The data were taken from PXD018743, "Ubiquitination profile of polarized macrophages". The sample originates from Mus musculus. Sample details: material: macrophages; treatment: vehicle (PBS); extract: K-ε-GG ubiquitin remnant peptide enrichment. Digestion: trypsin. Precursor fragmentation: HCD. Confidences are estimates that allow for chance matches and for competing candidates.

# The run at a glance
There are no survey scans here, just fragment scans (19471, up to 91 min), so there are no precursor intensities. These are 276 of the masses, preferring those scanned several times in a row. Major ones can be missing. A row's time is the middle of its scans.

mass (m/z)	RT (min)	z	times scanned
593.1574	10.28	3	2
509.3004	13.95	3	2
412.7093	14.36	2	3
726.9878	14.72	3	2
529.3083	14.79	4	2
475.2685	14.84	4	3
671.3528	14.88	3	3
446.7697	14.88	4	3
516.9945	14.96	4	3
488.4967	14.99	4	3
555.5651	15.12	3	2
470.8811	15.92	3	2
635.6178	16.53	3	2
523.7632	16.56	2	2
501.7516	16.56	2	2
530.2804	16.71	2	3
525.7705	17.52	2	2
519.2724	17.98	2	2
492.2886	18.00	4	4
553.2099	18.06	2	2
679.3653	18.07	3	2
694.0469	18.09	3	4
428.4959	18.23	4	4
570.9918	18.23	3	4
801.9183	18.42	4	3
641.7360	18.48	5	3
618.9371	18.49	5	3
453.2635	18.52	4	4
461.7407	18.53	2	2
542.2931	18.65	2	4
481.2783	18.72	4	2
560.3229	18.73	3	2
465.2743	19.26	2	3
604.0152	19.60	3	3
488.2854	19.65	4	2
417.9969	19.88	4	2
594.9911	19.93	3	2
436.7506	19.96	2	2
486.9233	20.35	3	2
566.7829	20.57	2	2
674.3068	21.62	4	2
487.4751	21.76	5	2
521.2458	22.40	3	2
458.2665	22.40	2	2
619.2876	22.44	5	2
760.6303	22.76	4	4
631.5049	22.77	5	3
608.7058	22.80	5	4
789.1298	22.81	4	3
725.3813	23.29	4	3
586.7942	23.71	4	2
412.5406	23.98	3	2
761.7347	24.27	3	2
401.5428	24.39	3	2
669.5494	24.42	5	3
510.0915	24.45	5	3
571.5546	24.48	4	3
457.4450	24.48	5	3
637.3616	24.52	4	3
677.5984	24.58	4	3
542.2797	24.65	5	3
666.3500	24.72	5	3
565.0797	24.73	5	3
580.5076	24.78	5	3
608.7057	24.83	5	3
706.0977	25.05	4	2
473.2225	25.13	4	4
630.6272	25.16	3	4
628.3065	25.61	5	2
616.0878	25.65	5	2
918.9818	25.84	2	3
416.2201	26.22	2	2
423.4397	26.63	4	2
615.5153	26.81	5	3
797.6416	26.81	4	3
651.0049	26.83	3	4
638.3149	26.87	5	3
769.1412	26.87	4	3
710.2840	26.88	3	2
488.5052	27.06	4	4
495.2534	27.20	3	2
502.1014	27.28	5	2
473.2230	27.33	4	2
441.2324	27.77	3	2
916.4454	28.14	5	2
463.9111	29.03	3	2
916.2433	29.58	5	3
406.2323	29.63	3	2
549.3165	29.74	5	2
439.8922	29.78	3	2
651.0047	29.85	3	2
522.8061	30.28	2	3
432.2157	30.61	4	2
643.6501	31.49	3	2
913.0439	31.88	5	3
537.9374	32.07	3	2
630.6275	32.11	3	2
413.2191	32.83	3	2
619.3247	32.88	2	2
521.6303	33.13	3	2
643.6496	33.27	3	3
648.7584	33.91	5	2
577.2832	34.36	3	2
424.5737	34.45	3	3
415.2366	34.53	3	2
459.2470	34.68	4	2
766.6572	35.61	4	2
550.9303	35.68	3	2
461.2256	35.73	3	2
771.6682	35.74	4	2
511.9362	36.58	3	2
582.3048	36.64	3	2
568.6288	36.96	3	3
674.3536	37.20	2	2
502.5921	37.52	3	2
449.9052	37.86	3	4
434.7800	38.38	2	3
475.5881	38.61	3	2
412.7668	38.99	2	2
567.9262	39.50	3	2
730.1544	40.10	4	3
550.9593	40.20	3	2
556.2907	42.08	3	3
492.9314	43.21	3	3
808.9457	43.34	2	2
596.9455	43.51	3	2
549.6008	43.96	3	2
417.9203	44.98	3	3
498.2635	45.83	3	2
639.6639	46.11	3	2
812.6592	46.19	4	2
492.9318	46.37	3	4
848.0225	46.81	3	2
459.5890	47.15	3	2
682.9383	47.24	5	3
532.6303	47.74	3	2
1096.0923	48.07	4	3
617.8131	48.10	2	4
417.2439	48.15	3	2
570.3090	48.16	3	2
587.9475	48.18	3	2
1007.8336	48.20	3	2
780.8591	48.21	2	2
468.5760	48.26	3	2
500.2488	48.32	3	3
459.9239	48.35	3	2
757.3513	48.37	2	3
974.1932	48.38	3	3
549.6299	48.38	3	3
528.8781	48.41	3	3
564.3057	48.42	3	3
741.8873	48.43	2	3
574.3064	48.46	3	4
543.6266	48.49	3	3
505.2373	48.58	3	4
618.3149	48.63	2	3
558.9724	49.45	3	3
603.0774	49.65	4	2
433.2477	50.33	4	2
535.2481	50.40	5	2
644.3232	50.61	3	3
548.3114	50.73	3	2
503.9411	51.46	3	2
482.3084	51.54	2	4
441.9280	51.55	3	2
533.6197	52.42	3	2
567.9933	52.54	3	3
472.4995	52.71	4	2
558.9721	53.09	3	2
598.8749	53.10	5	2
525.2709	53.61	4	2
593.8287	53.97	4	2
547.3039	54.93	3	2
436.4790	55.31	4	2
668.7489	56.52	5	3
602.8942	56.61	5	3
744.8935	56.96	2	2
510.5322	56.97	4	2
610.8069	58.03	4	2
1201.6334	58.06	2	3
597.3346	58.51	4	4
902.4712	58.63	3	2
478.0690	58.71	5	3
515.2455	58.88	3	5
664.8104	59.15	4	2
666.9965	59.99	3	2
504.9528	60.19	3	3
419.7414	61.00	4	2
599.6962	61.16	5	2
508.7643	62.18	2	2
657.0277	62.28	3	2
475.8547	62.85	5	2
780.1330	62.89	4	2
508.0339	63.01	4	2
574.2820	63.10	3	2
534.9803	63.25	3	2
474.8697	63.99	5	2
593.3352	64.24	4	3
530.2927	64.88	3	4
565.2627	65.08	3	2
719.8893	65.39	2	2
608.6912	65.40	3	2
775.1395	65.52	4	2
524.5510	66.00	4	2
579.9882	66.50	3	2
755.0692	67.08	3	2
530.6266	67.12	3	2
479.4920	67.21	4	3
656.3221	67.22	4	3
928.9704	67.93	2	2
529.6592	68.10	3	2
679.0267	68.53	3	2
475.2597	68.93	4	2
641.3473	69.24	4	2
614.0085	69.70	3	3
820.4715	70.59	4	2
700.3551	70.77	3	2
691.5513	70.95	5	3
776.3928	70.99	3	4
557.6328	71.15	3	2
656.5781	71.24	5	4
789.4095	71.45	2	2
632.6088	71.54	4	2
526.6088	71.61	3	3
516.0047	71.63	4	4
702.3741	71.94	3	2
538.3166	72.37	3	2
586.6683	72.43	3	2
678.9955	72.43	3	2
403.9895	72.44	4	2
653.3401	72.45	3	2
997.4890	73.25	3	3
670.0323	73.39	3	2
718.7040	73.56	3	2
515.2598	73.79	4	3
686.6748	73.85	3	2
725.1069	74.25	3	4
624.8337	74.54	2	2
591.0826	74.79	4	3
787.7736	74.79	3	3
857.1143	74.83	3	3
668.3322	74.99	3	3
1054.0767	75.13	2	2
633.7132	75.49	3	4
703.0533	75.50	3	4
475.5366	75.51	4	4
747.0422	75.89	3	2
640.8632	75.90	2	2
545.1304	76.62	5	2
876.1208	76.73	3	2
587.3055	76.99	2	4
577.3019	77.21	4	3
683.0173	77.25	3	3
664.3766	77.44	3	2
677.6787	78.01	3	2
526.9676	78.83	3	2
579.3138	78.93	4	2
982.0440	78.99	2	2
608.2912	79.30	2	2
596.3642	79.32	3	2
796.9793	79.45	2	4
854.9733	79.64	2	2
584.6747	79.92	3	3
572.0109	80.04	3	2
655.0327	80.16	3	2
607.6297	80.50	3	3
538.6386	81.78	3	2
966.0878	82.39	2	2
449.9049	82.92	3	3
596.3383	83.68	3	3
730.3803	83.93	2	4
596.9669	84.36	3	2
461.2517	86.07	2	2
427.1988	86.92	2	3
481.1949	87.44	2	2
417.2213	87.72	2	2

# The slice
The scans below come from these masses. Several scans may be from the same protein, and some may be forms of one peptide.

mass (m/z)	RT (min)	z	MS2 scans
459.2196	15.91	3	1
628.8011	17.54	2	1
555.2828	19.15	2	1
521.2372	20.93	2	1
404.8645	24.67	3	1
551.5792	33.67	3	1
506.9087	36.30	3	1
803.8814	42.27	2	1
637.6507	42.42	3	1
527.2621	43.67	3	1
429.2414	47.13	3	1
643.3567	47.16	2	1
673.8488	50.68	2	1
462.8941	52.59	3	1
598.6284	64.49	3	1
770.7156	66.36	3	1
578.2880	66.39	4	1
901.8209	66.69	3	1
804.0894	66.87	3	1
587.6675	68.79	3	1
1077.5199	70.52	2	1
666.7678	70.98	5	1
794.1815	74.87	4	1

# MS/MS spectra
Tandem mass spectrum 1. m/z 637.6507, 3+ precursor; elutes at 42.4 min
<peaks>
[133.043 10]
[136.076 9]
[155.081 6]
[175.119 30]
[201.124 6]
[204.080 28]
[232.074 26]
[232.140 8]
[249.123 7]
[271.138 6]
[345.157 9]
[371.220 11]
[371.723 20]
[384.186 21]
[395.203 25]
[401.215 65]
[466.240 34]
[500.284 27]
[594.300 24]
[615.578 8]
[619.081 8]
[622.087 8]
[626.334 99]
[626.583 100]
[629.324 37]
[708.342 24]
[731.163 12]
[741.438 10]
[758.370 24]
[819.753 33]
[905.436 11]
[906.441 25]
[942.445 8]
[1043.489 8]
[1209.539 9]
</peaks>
Labelled peaks:
| m/z | ion |
|---|---|
| 466.240 | y4 |
| 175.119 | y1 |
| 395.203 | y3 |
| 708.342 | y6 |
| 594.300 | y5 |
| 384.186 | b4 |
| 136.076 | immonium Y |
| 232.140 | y2 |
| 942.445 | y8 |
| 1043.489 | y9 |
| 155.081 | b2 |
Proposed sequence: GPQTLK[+114.0429]ETSFNQAYGR (prob. 99%)

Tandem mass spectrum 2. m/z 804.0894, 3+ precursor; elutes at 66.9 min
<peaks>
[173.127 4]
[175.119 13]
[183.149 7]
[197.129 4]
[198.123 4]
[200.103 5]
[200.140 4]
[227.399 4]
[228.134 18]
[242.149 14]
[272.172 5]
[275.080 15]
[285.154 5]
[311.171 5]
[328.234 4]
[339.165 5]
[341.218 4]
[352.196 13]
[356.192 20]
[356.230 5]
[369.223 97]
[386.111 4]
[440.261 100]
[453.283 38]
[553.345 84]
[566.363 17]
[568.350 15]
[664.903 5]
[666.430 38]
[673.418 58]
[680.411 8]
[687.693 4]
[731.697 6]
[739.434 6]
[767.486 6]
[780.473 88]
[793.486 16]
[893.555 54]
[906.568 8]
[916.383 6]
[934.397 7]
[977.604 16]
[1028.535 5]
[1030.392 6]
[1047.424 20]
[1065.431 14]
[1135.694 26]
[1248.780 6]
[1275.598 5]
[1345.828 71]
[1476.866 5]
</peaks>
Labelled peaks:
| m/z | ion |
|---|---|
| 440.261 | y4 |
| 369.223 | y3 |
| 780.473 | y7 |
| 553.345 | y5 |
| 1345.828 | y11 |
| 673.418 | y11^2 |
| 893.555 | y8 |
| 666.430 | y6 |
| 453.283 | int PIK[+114.0429] |
| 1135.694 | y9 |
| 356.192 | b4 |
| 1047.424 | b10-H2O |
| 228.134 | int LN |
| 566.363 | int PIK[+114.0429]I |
| 793.486 | int PIK[+114.0429]INL |
| 568.350 | y9^2 |
| 275.080 | int NC[+57.0215] |
| 1065.431 | b10 |
| 242.149 | b3 |
| 175.119 | y1 |
| 352.196 | y3-NH3 |
| 680.411 | int PIK[+114.0429]IN |
| 934.397 | b9 |
| 916.383 | b9-H2O |
| 1248.780 | y10 |
| 1476.866 | y12 |
| 664.903 | y11-NH3^2 |
| 272.172 | y2 |
| 356.230 | int IK[+114.0429] |
| 339.165 | b4-NH3 |
| 285.154 | int GLN |
| 200.140 | int LN-CO |
| 341.218 | int INL |
| 328.234 | int IK[+114.0429]-CO |
Proposed sequence: AGLNC[+57.0215]STETMPIK[+114.0429]INLIAPPR (prob. 99%)

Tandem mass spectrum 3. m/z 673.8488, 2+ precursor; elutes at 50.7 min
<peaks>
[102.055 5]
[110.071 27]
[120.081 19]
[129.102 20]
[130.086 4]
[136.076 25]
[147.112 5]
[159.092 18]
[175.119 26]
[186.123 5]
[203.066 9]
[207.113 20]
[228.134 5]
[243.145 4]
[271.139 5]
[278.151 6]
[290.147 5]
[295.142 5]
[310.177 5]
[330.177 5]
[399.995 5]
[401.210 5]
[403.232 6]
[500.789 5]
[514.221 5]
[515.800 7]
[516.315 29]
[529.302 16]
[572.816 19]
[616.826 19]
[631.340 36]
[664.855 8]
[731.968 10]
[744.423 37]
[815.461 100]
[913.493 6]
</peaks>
Labelled peaks:
| m/z | ion |
|---|---|
| 815.461 | y7 |
| 744.423 | y6 |
| 631.340 | y5 |
| 516.315 | y4 |
| 175.119 | y1 |
| 572.816 | y9^2 |
| 529.302 | y8^2 |
| 203.066 | b2 |
| 664.855 | parent-H2O^2 |
| 403.232 | y3 |
| 514.221 | b4-H2O |
| 290.147 | y2 |
| 330.177 | int SK[+114.0429] |
Proposed sequence: SDSK[+114.0429]ALDLLDR (prob. 99%)

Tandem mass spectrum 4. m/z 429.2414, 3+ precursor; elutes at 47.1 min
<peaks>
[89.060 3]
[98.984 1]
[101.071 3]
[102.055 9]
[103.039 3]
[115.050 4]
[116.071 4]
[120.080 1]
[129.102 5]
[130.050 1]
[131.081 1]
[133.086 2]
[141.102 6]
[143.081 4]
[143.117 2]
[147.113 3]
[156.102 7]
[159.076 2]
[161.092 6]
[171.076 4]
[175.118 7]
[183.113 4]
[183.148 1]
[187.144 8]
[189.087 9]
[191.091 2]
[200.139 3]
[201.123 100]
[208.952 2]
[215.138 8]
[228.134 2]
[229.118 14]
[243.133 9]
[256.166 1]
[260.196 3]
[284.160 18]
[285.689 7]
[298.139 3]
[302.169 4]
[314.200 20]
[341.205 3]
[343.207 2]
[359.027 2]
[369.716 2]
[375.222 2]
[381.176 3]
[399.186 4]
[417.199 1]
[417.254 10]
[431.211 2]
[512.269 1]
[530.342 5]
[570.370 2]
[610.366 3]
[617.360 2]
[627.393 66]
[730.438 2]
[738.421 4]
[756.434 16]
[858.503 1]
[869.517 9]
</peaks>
Labelled peaks:
| m/z | ion |
|---|---|
| 201.123 | a2 |
| 627.393 | y4 |
| 314.200 | y4^2 |
| 284.160 | int IST-H2O |
| 756.434 | y5 |
| 229.118 | b2 |
| 417.254 | y2 |
| 869.517 | y6 |
| 243.133 | int LE |
| 102.055 | immonium E |
| 189.087 | int ST |
| 215.138 | int TL |
| 187.144 | int TL-CO |
| 175.118 | y1 |
| 161.092 | int ST-CO |
| 530.342 | y3 |
| 399.186 | b4-H2O |
| 738.421 | y5-H2O |
| 302.169 | int IST |
| 171.076 | int ST-H2O |
| 610.366 | y4-NH3 |
| 298.139 | b3-H2O |
| 369.716 | y5-H2O^2 |
| 431.211 | int STLE |
| 512.269 | b5-H2O |
| 417.199 | b4 |
Proposed sequence: DISTLEPLK[+114.0429]R (prob. 99%)

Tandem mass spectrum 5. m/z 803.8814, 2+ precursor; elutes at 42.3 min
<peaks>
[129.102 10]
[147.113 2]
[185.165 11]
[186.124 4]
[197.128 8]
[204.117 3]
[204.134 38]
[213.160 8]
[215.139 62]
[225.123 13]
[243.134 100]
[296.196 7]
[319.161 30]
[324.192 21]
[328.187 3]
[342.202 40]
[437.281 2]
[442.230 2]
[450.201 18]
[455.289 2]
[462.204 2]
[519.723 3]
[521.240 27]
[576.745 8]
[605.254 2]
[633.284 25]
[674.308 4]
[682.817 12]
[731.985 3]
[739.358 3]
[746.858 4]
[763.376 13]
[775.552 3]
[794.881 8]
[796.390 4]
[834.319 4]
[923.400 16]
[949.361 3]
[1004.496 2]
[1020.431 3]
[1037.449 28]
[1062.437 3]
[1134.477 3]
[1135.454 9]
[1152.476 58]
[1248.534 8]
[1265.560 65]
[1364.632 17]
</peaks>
Labelled peaks:
| m/z | ion |
|---|---|
| 243.134 | b2 |
| 1265.560 | y10 |
| 215.139 | a2 |
| 1152.476 | y9 |
| 342.202 | b3 |
| 204.134 | y2 |
| 319.161 | y3 |
| 1037.449 | y8 |
| 521.240 | y5 |
| 633.284 | y10^2 |
| 324.192 | b3-H2O |
| 450.201 | y4 |
| 1364.632 | y11 |
| 923.400 | y7 |
| 763.376 | y6 |
| 225.123 | b2-H2O |
| 682.817 | y11^2 |
| 185.165 | int LV-CO |
| 129.102 | y1-H2O |
| 1135.454 | y9-NH3 |
| 1248.534 | y10-NH3 |
| 213.160 | int LV |
| 794.881 | parent-H2O^2 |
| 576.745 | y9^2 |
| 674.308 | y11-NH3^2 |
| 186.124 | y2-H2O |
| 328.187 | int VLD |
| 1020.431 | y8-NH3 |
| 739.358 | y12^2 |
| 605.254 | int C[+57.0215]K[+114.0429]AM |
| 442.230 | int VLDN |
| 462.204 | y7^2 |
| 147.113 | y1 |
| 455.289 | b4 |
Proposed sequence: ELVLDNC[+57.0215]K[+114.0429]AMDGK (prob. 99%)

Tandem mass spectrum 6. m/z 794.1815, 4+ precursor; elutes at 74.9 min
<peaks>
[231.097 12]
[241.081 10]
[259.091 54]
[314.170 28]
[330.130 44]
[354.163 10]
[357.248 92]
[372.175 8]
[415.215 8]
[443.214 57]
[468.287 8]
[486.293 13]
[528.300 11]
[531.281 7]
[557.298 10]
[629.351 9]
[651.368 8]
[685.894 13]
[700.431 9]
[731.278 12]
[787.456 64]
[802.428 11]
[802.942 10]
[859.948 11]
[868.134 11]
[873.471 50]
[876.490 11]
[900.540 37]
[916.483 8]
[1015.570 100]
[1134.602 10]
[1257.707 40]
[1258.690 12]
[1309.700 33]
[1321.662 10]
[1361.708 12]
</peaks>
Labelled peaks:
| m/z | ion |
|---|---|
| 1015.570 | y9 |
| 357.248 | y3 |
| 787.456 | y7 |
| 443.214 | b4 |
| 259.091 | int EE |
| 873.471 | y23^3 |
| 330.130 | int AEE |
| 1257.707 | y10 |
| 900.540 | y8 |
| 1309.700 | y23^2 |
| 314.170 | b3 |
| 486.293 | y4 |
| 685.894 | y11^2 |
| 231.097 | int EE-CO |
| 354.163 | int EEL-H2O |
| 241.081 | int EE-H2O |
| 700.431 | y6 |
| 629.351 | y10^2 |
| 372.175 | int EEL |
| 468.287 | y4-H2O |
Proposed sequence: LAEELPSLTHLNLSGNNLK[+114.0429]DISTLEPLK (prob. 90%)

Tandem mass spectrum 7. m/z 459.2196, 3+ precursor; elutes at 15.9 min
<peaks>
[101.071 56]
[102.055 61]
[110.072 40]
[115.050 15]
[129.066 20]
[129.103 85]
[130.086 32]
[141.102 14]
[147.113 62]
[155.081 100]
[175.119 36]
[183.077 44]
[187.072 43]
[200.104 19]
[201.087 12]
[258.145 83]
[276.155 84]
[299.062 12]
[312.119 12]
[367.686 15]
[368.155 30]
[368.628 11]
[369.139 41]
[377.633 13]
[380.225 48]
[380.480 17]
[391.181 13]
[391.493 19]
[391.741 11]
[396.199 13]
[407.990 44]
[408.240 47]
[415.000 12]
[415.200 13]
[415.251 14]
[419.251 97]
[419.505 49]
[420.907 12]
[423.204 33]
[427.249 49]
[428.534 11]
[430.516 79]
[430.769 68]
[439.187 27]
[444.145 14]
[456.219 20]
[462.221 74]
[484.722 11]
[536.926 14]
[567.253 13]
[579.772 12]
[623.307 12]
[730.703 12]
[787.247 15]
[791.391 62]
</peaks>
Labelled peaks:
| m/z | ion |
|---|---|
| 129.103 | y1-H2O |
| 276.155 | y2 |
| 258.145 | y2-H2O |
| 462.221 | y4 |
| 791.391 | y6 |
| 147.113 | y1 |
| 102.055 | immonium E |
| 101.071 | a1 |
| 183.077 | b2-NH3 |
| 369.139 | b4-NH3 |
| 130.086 | y1-NH3 |
| 368.155 | b4-H2O |
| 200.104 | b2 |
| 391.181 | y3 |
| 396.199 | y6^2 |
| 567.253 | b6-H2O |
| 579.772 | y10-H2O^2 |
| 312.119 | b3-NH3 |
| 484.722 | b9-NH3^2 |
Proposed sequence: QAEGAQSK[+114.0429]ADEK (prob. 99%)

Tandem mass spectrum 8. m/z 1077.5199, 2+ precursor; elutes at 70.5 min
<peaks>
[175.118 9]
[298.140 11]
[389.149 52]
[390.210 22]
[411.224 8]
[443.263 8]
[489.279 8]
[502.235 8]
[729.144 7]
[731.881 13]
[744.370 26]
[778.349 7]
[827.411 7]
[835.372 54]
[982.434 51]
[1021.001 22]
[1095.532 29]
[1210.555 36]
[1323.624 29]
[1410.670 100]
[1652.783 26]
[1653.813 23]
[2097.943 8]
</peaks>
Labelled peaks:
| m/z | ion |
|---|---|
| 1410.670 | y12 |
| 835.372 | y7 |
| 389.149 | b3 |
| 982.434 | y8 |
| 1210.555 | y10 |
| 1323.624 | y11 |
| 1095.532 | y9 |
| 744.370 | b5 |
| 1652.783 | y13 |
| 390.210 | y3 |
| 175.118 | y1 |
| 489.279 | y4 |
| 443.263 | int LK[+114.0429]S |
| 502.235 | b4 |
| 778.349 | y6 |
Proposed sequence: LDC[+57.0215]LK[+114.0429]SLDLFGC[+57.0215]EVTNR (prob. 99%)

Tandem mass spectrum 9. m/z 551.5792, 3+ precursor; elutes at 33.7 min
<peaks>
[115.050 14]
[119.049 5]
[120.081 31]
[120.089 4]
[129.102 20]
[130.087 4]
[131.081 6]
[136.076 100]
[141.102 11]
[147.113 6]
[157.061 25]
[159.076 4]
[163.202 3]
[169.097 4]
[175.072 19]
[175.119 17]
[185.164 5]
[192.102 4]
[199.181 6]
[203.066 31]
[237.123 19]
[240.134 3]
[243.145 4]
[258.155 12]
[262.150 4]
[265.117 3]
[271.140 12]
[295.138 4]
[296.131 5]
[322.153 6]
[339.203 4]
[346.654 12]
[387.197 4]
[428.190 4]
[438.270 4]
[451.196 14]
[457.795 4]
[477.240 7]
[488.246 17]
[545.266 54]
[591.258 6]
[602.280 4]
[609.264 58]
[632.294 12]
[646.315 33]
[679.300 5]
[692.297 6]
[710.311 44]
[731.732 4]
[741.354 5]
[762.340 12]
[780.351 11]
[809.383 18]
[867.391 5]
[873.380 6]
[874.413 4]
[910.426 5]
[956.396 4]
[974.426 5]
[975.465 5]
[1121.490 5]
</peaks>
Labelled peaks:
| m/z | ion |
|---|---|
| 136.076 | immonium Y |
| 609.264 | y5 |
| 545.266 | y5-CH4SO |
| 710.311 | y6 |
| 646.315 | y6-CH4SO |
| 203.066 | b2 |
| 120.081 | immonium F |
| 175.072 | a2 |
| 237.123 | int TY-CO |
| 175.119 | y1 |
| 488.246 | y4-CH4SO |
| 451.196 | y3 |
| 762.340 | b6-H2O |
| 346.654 | y6-H2O^2 |
| 258.155 | y2-CH4SO |
| 780.351 | b6 |
| 873.380 | y7 |
| 322.153 | y2 |
| 131.081 | int TG-CO |
| 692.297 | y6-H2O |
| 591.258 | y5-H2O |
| 974.426 | y8 |
| 679.300 | b5 |
| 910.426 | y8-CH4SO |
| 296.131 | y5-H2O^2 |
| 1121.490 | y9 |
| 428.190 | y7-H2O^2 |
| 159.076 | int TG |
| 387.197 | y3-CH4SO |
| 265.117 | int TY |
Proposed sequence: SDSK[+114.0429]FTYTGTEM[+15.9949]R (prob. 99%)

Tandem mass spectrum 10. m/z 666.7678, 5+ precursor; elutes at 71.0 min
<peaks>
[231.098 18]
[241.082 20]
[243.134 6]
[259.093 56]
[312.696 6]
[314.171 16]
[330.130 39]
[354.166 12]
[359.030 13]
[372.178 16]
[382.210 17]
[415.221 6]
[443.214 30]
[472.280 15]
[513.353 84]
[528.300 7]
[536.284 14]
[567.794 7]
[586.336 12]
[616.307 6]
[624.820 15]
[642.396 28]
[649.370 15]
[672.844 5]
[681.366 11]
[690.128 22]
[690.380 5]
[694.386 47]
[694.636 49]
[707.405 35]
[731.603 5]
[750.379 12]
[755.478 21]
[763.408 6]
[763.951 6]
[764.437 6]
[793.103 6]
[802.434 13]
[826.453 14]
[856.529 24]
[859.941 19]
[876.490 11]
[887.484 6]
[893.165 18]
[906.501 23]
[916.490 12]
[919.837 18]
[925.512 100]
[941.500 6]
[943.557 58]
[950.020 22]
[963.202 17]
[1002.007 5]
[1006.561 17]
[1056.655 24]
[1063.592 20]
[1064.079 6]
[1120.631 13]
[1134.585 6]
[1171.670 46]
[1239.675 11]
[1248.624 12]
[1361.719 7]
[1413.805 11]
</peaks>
Against scan 6, the neutral mass is about 156.11 Da heavier. Recurring here: that scan's b3 and b4. Shifted by that mass: that scan's y3 to 513.353 (y4 here), y4 to 642.396 (y5 here), y6 to 856.529 (y7 here), y7 to 943.557 (y8 here), y8 to 1056.655 (y9 here).
Labelled peaks:
| m/z | ion |
|---|---|
| 925.512 | y24^3 |
| 513.353 | y4 |
| 943.557 | y8 |
| 259.093 | int EE |
| 1171.670 | y10 |
| 330.130 | int AEE |
| 707.405 | y11^2 |
| 443.214 | b4 |
| 642.396 | y5 |
| 856.529 | y7 |
| 1056.655 | y9 |
| 906.501 | y15^2 |
| 950.020 | y16^2 |
| 755.478 | y6 |
| 241.082 | int EE-H2O |
| 1063.592 | y18^2 |
| 893.165 | y23^3 |
| 231.098 | int EE-CO |
| 963.202 | y25^3 |
| 1006.561 | y17^2 |
| 372.178 | int EEL |
| 314.171 | b3 |
| 472.280 | y8^2 |
| 649.370 | int PSLTHL |
| 826.453 | y21^3 |
| 536.284 | int PSLTH |
| 354.166 | int EEL-H2O |
| 586.336 | y10^2 |
| 1413.805 | y11 |
| 415.221 | a4 |
| 312.696 | y5-H2O^2 |
| 763.951 | y12^2 |
| 941.500 | y16-NH3^2 |
| 243.134 | int EL |
Proposed sequence: LAEELPSLTHLNLSGNNLK[+114.0429]DISTLEPLKR (prob. 99%)

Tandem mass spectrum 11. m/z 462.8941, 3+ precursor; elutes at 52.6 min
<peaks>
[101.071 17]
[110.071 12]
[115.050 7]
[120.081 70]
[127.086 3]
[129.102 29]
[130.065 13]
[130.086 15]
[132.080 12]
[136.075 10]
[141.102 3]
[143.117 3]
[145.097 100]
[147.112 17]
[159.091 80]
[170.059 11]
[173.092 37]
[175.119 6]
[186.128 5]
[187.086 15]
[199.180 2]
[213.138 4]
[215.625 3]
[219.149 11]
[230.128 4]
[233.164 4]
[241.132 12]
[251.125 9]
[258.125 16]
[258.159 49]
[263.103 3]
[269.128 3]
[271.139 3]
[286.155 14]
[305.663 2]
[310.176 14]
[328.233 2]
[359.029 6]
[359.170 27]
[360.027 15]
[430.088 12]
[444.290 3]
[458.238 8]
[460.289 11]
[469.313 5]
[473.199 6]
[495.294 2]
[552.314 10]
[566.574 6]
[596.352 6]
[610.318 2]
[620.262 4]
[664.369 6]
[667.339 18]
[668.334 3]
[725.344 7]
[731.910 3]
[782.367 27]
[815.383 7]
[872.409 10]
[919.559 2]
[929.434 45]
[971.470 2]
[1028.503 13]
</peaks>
Labelled peaks:
| m/z | ion |
|---|---|
| 145.097 | a2 |
| 159.091 | immonium W |
| 120.081 | immonium F |
| 258.159 | int WV-CO |
| 929.434 | y6 |
| 173.092 | b2 |
| 129.102 | y1-H2O |
| 359.170 | b3 |
| 782.367 | y5 |
| 667.339 | y4 |
| 147.112 | y1 |
| 258.125 | int AW |
| 130.086 | y1-NH3 |
| 310.176 | y2 |
| 286.155 | int WV |
| 1028.503 | y7 |
| 136.075 | immonium Y |
| 552.314 | y3 |
| 458.238 | b4 |
| 473.199 | int DDK[+114.0429] |
| 230.128 | int AW-CO |
| 620.262 | int FDDK[+114.0429] |
| 263.103 | int FD |
Proposed sequence: TAWVFDDK[+114.0429]YK (prob. 99%)

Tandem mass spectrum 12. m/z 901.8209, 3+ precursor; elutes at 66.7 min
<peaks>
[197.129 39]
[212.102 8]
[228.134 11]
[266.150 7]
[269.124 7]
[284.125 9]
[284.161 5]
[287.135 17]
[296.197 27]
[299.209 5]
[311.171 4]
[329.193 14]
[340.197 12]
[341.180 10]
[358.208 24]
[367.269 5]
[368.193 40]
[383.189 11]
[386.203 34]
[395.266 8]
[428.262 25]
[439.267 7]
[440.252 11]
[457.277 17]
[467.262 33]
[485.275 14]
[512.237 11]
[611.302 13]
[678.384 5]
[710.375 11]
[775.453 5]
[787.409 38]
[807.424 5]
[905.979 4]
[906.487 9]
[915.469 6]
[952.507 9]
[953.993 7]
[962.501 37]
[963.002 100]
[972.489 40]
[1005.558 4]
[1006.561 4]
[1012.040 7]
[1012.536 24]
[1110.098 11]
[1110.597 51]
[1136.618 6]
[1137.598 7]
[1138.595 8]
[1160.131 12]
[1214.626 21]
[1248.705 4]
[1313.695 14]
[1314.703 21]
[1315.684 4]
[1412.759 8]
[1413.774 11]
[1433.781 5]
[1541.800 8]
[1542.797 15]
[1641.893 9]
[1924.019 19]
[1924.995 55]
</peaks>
Labelled peaks:
| m/z | ion |
|---|---|
| 972.489 | y9 |
| 368.193 | b5-H2O |
| 197.129 | int VP |
| 787.409 | y7 |
| 962.501 | y17^2 |
| 386.203 | b5 |
| 467.262 | b6-H2O |
| 296.197 | int VVP |
| 428.262 | y4 |
| 358.208 | a5 |
| 1214.626 | y10 |
| 1314.703 | y25-H2O^2 |
| 287.135 | b4 |
| 457.277 | a6 |
| 1542.797 | y13+i |
| 1313.695 | y11 |
| 485.275 | b6 |
| 329.193 | y3 |
| 611.302 | int PGEVEV |
| 512.237 | int PGEVE |
| 383.189 | int VPGE |
| 1110.098 | y20^2 |
| 1413.774 | y12+i |
| 228.134 | int AGV |
| 284.125 | int PGE |
| 395.266 | int VVPV |
| 1541.800 | y13 |
| 212.102 | b3-H2O |
| 1412.759 | y12 |
| 1138.595 | b22^2 |
| 1012.040 | y18^2 |
| 953.993 | y17-NH3^2 |
| 269.124 | b4-H2O |
| 915.469 | y8 |
Proposed sequence: GTAGVVPVVPGEVEVVK[+114.0429]GQPFDVGPR (prob. 99%)

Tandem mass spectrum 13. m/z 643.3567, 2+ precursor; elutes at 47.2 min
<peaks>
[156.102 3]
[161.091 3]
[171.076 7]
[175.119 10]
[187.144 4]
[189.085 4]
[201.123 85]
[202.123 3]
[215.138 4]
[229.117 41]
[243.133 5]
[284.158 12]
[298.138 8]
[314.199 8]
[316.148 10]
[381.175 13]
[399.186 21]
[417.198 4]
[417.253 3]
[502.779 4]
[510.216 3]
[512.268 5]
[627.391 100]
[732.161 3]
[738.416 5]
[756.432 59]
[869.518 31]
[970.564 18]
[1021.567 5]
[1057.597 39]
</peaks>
Same neutral mass as scan 4, in a different charge state and at about the same time. Shared peaks include scan 4's b2, b4, y1, y2, y4, y5 and y6.
Labelled peaks:
| m/z | ion |
|---|---|
| 627.391 | y4 |
| 201.123 | a2 |
| 756.432 | y5 |
| 229.117 | b2 |
| 1057.597 | y8 |
| 869.518 | y6 |
| 399.186 | b4-H2O |
| 970.564 | y7 |
| 316.148 | b3 |
| 175.119 | y1 |
| 298.138 | b3-H2O |
| 171.076 | int ST-H2O |
| 243.133 | int LE |
| 738.416 | y5-H2O |
| 512.268 | b5-H2O |
| 215.138 | int TL |
| 417.198 | b4 |
| 189.085 | int ST |
| 187.144 | int TL-CO |
| 417.253 | y2 |
| 161.091 | int ST-CO |
Proposed sequence: DISTLEPLK[+114.0429]R (prob. 99%)

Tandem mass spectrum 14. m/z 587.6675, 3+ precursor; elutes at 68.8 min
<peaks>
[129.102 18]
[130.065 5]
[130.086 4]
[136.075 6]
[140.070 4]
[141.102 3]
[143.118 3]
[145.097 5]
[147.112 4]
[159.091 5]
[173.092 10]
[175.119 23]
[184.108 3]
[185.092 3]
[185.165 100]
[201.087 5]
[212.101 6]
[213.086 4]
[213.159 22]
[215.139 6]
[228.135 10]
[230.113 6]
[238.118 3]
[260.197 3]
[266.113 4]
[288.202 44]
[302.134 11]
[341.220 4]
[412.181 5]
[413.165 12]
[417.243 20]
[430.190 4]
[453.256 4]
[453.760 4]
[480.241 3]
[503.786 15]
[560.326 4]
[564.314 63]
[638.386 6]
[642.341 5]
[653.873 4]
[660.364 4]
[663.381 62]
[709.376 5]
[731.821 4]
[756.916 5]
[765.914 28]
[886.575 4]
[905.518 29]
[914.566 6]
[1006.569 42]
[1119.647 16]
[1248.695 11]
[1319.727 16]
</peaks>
Labelled peaks:
| m/z | ion |
|---|---|
| 185.165 | a2 |
| 564.314 | y4 |
| 663.381 | y5 |
| 288.202 | y2 |
| 1006.569 | y7 |
| 905.518 | y6 |
| 765.914 | y12-H2O^2 |
| 175.119 | y1 |
| 213.159 | b2 |
| 417.243 | y3 |
| 1119.647 | y8 |
| 1319.727 | y10 |
| 503.786 | y7^2 |
| 1248.695 | y9 |
| 302.134 | int TAE |
| 173.092 | int TA |
| 228.135 | int VQ |
| 230.113 | int QT |
| 212.101 | int QT-H2O |
| 215.139 | int LT |
| 145.097 | int TA-CO |
| 642.341 | b6 |
| 201.087 | int AE |
| 660.364 | y10^2 |
| 560.326 | y8^2 |
| 430.190 | int QTAE |
| 453.760 | y6^2+i |
| 453.256 | y6^2 |
| 341.220 | b3 |
Proposed sequence: LVQTAELTK[+114.0429]VFEIR (prob. 99%)

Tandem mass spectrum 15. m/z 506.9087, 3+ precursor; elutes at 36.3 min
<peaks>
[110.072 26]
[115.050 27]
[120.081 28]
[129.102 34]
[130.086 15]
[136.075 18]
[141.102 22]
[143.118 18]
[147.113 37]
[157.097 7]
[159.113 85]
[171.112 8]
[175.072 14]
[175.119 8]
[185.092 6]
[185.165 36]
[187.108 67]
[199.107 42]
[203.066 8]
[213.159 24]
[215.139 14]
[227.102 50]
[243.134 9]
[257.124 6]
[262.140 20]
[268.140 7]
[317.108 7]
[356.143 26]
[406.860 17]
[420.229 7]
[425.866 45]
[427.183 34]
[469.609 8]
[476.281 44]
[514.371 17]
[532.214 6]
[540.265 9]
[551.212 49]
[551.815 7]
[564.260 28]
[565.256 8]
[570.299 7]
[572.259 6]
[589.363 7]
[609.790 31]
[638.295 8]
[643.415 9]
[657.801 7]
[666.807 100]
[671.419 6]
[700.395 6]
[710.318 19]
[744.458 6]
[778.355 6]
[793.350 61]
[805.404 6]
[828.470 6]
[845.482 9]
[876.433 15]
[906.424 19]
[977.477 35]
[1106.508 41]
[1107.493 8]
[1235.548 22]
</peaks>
Labelled peaks:
| m/z | ion |
|---|---|
| 666.807 | y10^2 |
| 159.113 | a2 |
| 187.108 | b2 |
| 793.350 | y5 |
| 227.102 | int PE |
| 551.212 | y4 |
| 199.107 | int PE-CO |
| 1106.508 | y8 |
| 147.113 | y1 |
| 977.477 | y7 |
| 427.183 | int PEEA |
| 129.102 | y1-H2O |
| 356.143 | int PEE |
| 1235.548 | y9 |
| 262.140 | y2 |
| 906.424 | y6 |
| 710.318 | y11^2 |
| 130.086 | y1-NH3 |
| 540.265 | int PEEAI |
| 657.801 | y10-H2O^2 |
| 157.097 | int SP-CO |
| 532.214 | int K[+114.0429]C[+57.0215]E |
| 185.092 | int SP |
Proposed sequence: VSPEEAIK[+114.0429]C[+57.0215]EDK (prob. 99%)

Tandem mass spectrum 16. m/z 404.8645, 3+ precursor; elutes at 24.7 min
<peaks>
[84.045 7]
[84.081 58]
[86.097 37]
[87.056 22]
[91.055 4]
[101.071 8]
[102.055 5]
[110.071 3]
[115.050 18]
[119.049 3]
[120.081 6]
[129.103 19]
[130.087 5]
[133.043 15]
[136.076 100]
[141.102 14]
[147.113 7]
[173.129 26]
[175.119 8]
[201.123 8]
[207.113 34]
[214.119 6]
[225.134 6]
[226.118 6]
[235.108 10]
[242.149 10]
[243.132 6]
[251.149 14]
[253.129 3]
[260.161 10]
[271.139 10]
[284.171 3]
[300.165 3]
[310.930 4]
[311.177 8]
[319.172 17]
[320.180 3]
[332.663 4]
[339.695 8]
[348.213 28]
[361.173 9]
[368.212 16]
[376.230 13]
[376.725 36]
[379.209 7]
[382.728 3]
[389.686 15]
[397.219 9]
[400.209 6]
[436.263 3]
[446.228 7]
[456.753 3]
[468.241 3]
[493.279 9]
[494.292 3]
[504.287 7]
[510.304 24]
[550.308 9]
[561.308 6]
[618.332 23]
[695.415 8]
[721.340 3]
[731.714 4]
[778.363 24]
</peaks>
Labelled peaks:
| m/z | ion |
|---|---|
| 136.076 | immonium Y |
| 86.097 | immonium L/I |
| 207.113 | a2 |
| 778.363 | y6 |
| 618.332 | y5 |
| 319.172 | y3 |
| 389.686 | y6^2 |
| 133.043 | immonium C(cam) |
| 235.108 | b2 |
| 175.119 | y1 |
| 446.228 | y7^2 |
| 561.308 | y4 |
Proposed sequence: YASLC[+57.0215]GK[+114.0429]SGR (prob. 99%)

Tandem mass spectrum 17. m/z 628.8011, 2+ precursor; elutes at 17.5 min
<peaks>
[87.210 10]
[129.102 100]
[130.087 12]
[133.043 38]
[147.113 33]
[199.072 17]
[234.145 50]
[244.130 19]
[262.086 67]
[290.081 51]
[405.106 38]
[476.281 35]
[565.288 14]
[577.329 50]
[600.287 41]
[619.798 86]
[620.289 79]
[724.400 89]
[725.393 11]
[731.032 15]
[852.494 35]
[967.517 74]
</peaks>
Labelled peaks:
| m/z | ion |
|---|---|
| 129.102 | y1-H2O |
| 724.400 | y5 |
| 619.798 | parent-H2O^2 |
| 620.289 | parent-NH3^2 |
| 967.517 | y7 |
| 262.086 | a2 |
| 290.081 | b2 |
| 234.145 | y2 |
| 577.329 | y4 |
| 133.043 | a1 |
| 405.106 | b3 |
| 852.494 | y6 |
| 476.281 | y3 |
| 147.113 | y1 |
| 244.130 | int DK |
| 130.087 | y1-NH3 |
Proposed sequence: C[+57.0215]EDKFTK[+114.0429]SK (prob. 99%)

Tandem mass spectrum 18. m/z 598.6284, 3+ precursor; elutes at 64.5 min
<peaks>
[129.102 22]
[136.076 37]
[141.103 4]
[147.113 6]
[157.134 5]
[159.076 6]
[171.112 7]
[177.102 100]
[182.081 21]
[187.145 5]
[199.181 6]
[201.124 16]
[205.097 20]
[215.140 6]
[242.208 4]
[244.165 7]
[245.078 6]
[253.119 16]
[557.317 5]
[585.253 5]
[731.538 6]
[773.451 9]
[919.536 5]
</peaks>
Labelled peaks: none
Proposed sequence: no confident match

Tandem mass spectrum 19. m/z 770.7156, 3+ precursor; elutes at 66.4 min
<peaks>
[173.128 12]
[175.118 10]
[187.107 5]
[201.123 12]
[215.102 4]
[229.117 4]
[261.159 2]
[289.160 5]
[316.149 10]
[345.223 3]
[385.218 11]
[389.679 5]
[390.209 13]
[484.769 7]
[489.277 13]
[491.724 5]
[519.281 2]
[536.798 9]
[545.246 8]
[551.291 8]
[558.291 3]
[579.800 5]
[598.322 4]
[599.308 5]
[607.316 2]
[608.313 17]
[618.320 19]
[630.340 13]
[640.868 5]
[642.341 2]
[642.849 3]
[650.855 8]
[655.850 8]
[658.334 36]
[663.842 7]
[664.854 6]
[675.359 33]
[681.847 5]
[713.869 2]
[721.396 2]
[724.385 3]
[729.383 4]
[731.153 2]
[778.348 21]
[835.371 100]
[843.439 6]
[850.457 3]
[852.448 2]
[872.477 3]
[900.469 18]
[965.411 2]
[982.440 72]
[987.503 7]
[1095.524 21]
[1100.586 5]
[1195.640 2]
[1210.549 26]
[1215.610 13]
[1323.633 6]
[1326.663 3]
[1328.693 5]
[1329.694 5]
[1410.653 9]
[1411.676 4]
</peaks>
Against scan 8, the neutral mass is about 156.10 Da heavier. Recurring here: that scan's y3, y4, y6, y7, y8, y9, y10 and y11. Moved by the same mass: that scan's b3 to 545.246 (b4 here), b4 to 658.334 (b5 here), b5 to 900.469 (b6 here).
Labelled peaks:
| m/z | ion |
|---|---|
| 835.371 | y7 |
| 982.440 | y8 |
| 658.334 | b5 |
| 1210.549 | y10 |
| 778.348 | y6 |
| 1095.524 | y9 |
| 618.320 | y5 |
| 900.469 | b6 |
| 608.313 | b9^2 |
| 489.277 | y4 |
| 1215.610 | b9 |
| 630.340 | a5 |
| 390.209 | y3 |
| 201.123 | int SL |
| 173.128 | int SL-CO |
| 385.218 | b3 |
| 316.149 | int SLD |
| 175.118 | y1 |
| 545.246 | b4 |
| 655.850 | b10-H2O^2 |
| 987.503 | b7 |
| 664.854 | b10^2 |
| 1323.633 | y11 |
| 1329.694 | b10+i |
| 1100.586 | b8 |
| 1328.693 | b10 |
| 599.308 | b9-H2O^2 |
| 491.724 | y8^2 |
| 289.160 | y2 |
| 389.679 | y6^2 |
| 729.383 | b11-H2O^2 |
| 229.117 | int LD |
| 872.477 | a6 |
| 558.291 | int K[+114.0429]SLD |
| 261.159 | int LF |
| 965.411 | y8-NH3 |
Proposed sequence: RLDC[+57.0215]LK[+114.0429]SLDLFGC[+57.0215]EVTNR (prob. 99%)

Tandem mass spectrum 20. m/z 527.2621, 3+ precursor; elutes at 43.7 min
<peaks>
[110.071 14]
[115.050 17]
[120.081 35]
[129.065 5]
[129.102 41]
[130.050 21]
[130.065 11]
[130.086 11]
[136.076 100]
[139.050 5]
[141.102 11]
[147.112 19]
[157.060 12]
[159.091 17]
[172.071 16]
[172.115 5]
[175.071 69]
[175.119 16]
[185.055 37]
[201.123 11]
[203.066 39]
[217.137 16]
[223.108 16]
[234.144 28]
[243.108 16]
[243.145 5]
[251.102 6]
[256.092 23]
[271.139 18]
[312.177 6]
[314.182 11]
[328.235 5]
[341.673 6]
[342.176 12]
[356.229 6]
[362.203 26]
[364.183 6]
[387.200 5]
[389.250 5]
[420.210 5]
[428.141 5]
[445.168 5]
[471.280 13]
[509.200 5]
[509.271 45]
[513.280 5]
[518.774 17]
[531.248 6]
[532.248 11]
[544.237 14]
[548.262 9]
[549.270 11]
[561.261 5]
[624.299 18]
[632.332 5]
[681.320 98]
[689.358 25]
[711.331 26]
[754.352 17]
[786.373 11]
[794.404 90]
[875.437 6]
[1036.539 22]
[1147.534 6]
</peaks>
Labelled peaks:
| m/z | ion |
|---|---|
| 681.320 | y7 |
| 794.404 | y8 |
| 175.071 | a2 |
| 509.271 | y5 |
| 129.102 | y1-H2O |
| 203.066 | b2 |
| 185.055 | b2-H2O |
| 120.081 | immonium F |
| 234.144 | y2 |
| 362.203 | y4 |
| 689.358 | y13^2 |
| 256.092 | b3-H2O |
| 1036.539 | y9 |
| 147.112 | y1 |
| 271.139 | int GNV |
| 624.299 | y6 |
| 518.774 | y9^2 |
| 243.108 | int AGN |
| 172.071 | int GN |
| 544.237 | b6 |
| 342.176 | int AGNV |
| 786.373 | b7 |
| 130.086 | y1-NH3 |
| 356.229 | int K[+114.0429]L |
| 328.235 | int K[+114.0429]L-CO |
| 445.168 | b5 |
| 428.141 | b5-NH3 |
| 513.280 | int GNVK[+114.0429] |
| 129.065 | int AG |
Proposed sequence: DSAGNVK[+114.0429]LGDFGASK (prob. 99%)

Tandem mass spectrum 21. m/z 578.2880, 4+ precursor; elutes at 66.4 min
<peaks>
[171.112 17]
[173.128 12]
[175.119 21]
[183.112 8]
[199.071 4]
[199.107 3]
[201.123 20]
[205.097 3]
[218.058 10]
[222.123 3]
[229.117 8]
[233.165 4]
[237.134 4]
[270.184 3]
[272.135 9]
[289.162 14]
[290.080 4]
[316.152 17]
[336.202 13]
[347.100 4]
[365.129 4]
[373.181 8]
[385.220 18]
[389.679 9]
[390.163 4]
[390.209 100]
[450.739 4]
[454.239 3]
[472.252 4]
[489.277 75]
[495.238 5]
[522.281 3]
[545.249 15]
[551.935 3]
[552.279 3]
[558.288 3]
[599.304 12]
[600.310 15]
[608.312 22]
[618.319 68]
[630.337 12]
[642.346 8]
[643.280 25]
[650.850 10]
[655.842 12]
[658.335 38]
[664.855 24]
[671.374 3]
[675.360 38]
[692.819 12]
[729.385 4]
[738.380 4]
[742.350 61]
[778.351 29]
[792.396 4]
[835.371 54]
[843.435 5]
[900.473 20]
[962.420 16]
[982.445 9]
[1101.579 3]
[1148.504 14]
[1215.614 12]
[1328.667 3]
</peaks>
Same neutral mass as scan 19, in a different charge state and at about the same time. The peaks in common include that scan's y2, y3, y4, y5, y6, y6^2, y7 and y8.
Labelled peaks:
| m/z | ion |
|---|---|
| 390.209 | y3 |
| 489.277 | y4 |
| 618.319 | y5 |
| 835.371 | y7 |
| 658.335 | b5 |
| 778.351 | y6 |
| 664.855 | b10^2 |
| 608.312 | b9^2 |
| 175.119 | y1 |
| 900.473 | b6 |
| 201.123 | int SL |
| 385.220 | b3 |
| 316.152 | int SLD |
| 545.249 | b4 |
| 600.310 | y5-H2O |
| 289.162 | y2 |
| 173.128 | int SL-CO |
| 1215.614 | b9 |
| 599.304 | b9-H2O^2 |
| 655.842 | b10-H2O^2 |
| 630.337 | a5 |
| 218.058 | int GC[+57.0215] |
| 272.135 | y2-NH3 |
| 389.679 | y6^2 |
| 982.445 | y8 |
| 373.181 | y3-NH3 |
| 183.112 | int SL-H2O |
| 229.117 | int LD |
| 347.100 | int GC[+57.0215]E |
| 290.080 | int C[+57.0215]E |
| 738.380 | b11^2 |
| 472.252 | y4-NH3 |
| 450.739 | b6^2 |
| 365.129 | int FGC[+57.0215] |
| 729.385 | b11-H2O^2 |
| 205.097 | int FG |
| 558.288 | int K[+114.0429]SLD |
Proposed sequence: RLDC[+57.0215]LK[+114.0429]SLDLFGC[+57.0215]EVTNR (prob. 99%)

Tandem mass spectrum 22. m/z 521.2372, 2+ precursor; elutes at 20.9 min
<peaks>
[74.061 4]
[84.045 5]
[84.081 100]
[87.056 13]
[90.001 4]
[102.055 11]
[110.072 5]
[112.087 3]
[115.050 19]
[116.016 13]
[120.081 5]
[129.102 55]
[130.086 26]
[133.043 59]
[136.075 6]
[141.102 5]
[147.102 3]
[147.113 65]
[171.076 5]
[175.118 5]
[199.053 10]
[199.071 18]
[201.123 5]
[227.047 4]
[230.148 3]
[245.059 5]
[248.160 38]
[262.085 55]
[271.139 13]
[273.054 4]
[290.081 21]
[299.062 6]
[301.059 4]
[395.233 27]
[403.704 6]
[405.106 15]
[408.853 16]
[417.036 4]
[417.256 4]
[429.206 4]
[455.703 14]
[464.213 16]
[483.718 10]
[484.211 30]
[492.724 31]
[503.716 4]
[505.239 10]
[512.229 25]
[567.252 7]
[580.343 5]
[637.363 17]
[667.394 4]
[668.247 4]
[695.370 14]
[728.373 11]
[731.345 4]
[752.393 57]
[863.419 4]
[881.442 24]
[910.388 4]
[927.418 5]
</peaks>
Relative to scan 17, this peptide measures about 215.13 Da lighter. Recurring here: scan 17's b2, b3 and y1. Moved by the same mass: scan 17's y6 to 637.363 (y4 here), y7 to 752.393 (y5 here).
Labelled peaks:
| m/z | ion |
|---|---|
| 84.081 | immonium K-NH3 |
| 147.113 | y1 |
| 133.043 | a1 |
| 752.393 | y5 |
| 262.085 | a2 |
| 129.102 | y1-H2O |
| 248.160 | y2 |
| 395.233 | y3 |
| 130.086 | y1-NH3 |
| 512.229 | parent-H2O^2 |
| 881.442 | y6 |
| 290.081 | b2 |
| 637.363 | y4 |
| 405.106 | b3 |
| 102.055 | immonium E |
| 505.239 | int DK[+114.0429]F |
| 84.045 | immonium E-H2O |
| 120.081 | immonium F |
| 863.419 | y6-H2O |
| 74.061 | immonium T |
| 230.148 | y2-H2O |
Proposed sequence: C[+57.0215]EDK[+114.0429]FTK (prob. 99%)

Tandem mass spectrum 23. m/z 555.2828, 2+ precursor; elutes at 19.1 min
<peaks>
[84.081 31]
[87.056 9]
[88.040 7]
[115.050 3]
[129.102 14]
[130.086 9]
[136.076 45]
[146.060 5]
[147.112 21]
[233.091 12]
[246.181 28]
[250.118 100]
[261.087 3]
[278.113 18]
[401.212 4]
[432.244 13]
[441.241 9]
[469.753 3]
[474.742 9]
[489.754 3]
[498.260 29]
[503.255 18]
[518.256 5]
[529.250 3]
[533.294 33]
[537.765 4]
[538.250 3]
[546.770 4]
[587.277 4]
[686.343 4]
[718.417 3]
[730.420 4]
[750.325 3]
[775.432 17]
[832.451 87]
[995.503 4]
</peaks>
Labelled peaks:
| m/z | ion |
|---|---|
| 250.118 | a2 |
| 832.451 | y7 |
| 136.076 | immonium Y |
| 533.294 | y5 |
| 84.081 | immonium K-NH3 |
| 498.260 | y8^2 |
| 246.181 | y2 |
| 147.112 | y1 |
| 278.113 | b2 |
| 775.432 | y6 |
| 129.102 | y1-H2O |
| 432.244 | y4 |
| 130.086 | y1-NH3 |
| 87.056 | a1 |
| 546.770 | parent-NH3^2 |
| 401.212 | int GK[+114.0429]T |
| 261.087 | b2-NH3 |
Proposed sequence: NYGK[+114.0429]TGEVK (prob. 99%)

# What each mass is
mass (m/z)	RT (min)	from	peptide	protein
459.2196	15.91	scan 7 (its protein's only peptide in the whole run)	QAEGAQSK[+114.0429]ADEK	Pip5k1c (rests on one peptide)
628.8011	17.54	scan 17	C[+57.0215]EDKFTK[+114.0429]SK	Eif2s1
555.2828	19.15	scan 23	NYGK[+114.0429]TGEVK	Spi1
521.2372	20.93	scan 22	C[+57.0215]EDK[+114.0429]FTK	Eif2s1 (or a close relative)
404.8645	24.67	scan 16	YASLC[+57.0215]GK[+114.0429]SGR	Mtor
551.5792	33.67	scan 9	SDSK[+114.0429]FTYTGTEM[+15.9949]R	Brcc3
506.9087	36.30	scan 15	VSPEEAIK[+114.0429]C[+57.0215]EDK	Eif2s1
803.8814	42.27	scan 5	ELVLDNC[+57.0215]K[+114.0429]AMDGK	Anp32b
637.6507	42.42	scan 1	GPQTLK[+114.0429]ETSFNQAYGR	Mtor
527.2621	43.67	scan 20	DSAGNVK[+114.0429]LGDFGASK	Map3k3
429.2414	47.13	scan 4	DISTLEPLK[+114.0429]R	Anp32b
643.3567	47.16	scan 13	DISTLEPLK[+114.0429]R	Anp32b
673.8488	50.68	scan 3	SDSK[+114.0429]ALDLLDR	Mapk3
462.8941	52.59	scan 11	TAWVFDDK[+114.0429]YK	Eif2s1
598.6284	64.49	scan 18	unknown	-
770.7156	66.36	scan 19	RLDC[+57.0215]LK[+114.0429]SLDLFGC[+57.0215]EVTNR	Anp32b
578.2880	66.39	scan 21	RLDC[+57.0215]LK[+114.0429]SLDLFGC[+57.0215]EVTNR	Anp32b
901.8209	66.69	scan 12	GTAGVVPVVPGEVEVVK[+114.0429]GQPFDVGPR	Mapk3
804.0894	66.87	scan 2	AGLNC[+57.0215]STETMPIK[+114.0429]INLIAPPR	Eif2s1
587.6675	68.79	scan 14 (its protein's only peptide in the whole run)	LVQTAELTK[+114.0429]VFEIR	Gmfb (or a close relative) (rests on one peptide)
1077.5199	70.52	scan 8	LDC[+57.0215]LK[+114.0429]SLDLFGC[+57.0215]EVTNR	Anp32b
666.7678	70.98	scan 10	LAEELPSLTHLNLSGNNLK[+114.0429]DISTLEPLKR	Anp32b
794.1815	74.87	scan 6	LAEELPSLTHLNLSGNNLK[+114.0429]DISTLEPLK	Anp32b

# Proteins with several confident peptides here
- Scans 1 and 16: 2 peptides of Serine/threonine-protein kinase mTOR (Mtor, Q9JLN9). These scans cover residues 1656-1665 and 2061-2076 of its 2549 residues.
- Scans 2, 11, 15, 17 and 22: 5 peptides of Eukaryotic translation initiation factor 2 subunit 1 (Eif2s1, Q6ZWX6). These scans cover residues 90-106, 134-143 and 214-234 of its 315 residues. 1 of the peptides could also come from a close relative.
- Scans 3 and 12: 2 peptides of Mitogen-activated protein kinase 3 (Mapk3, Q63844). These scans cover residues 17-42 and 300-310 of its 380 residues.
- Scans 4, 5, 6, 8, 10, 13, 19 and 21: 6 peptides of Acidic leucine-rich nuclear phosphoprotein 32 family member B (Anp32b, Q9EST5). These scans cover residues 21-33 and 83-128 of its 272 residues.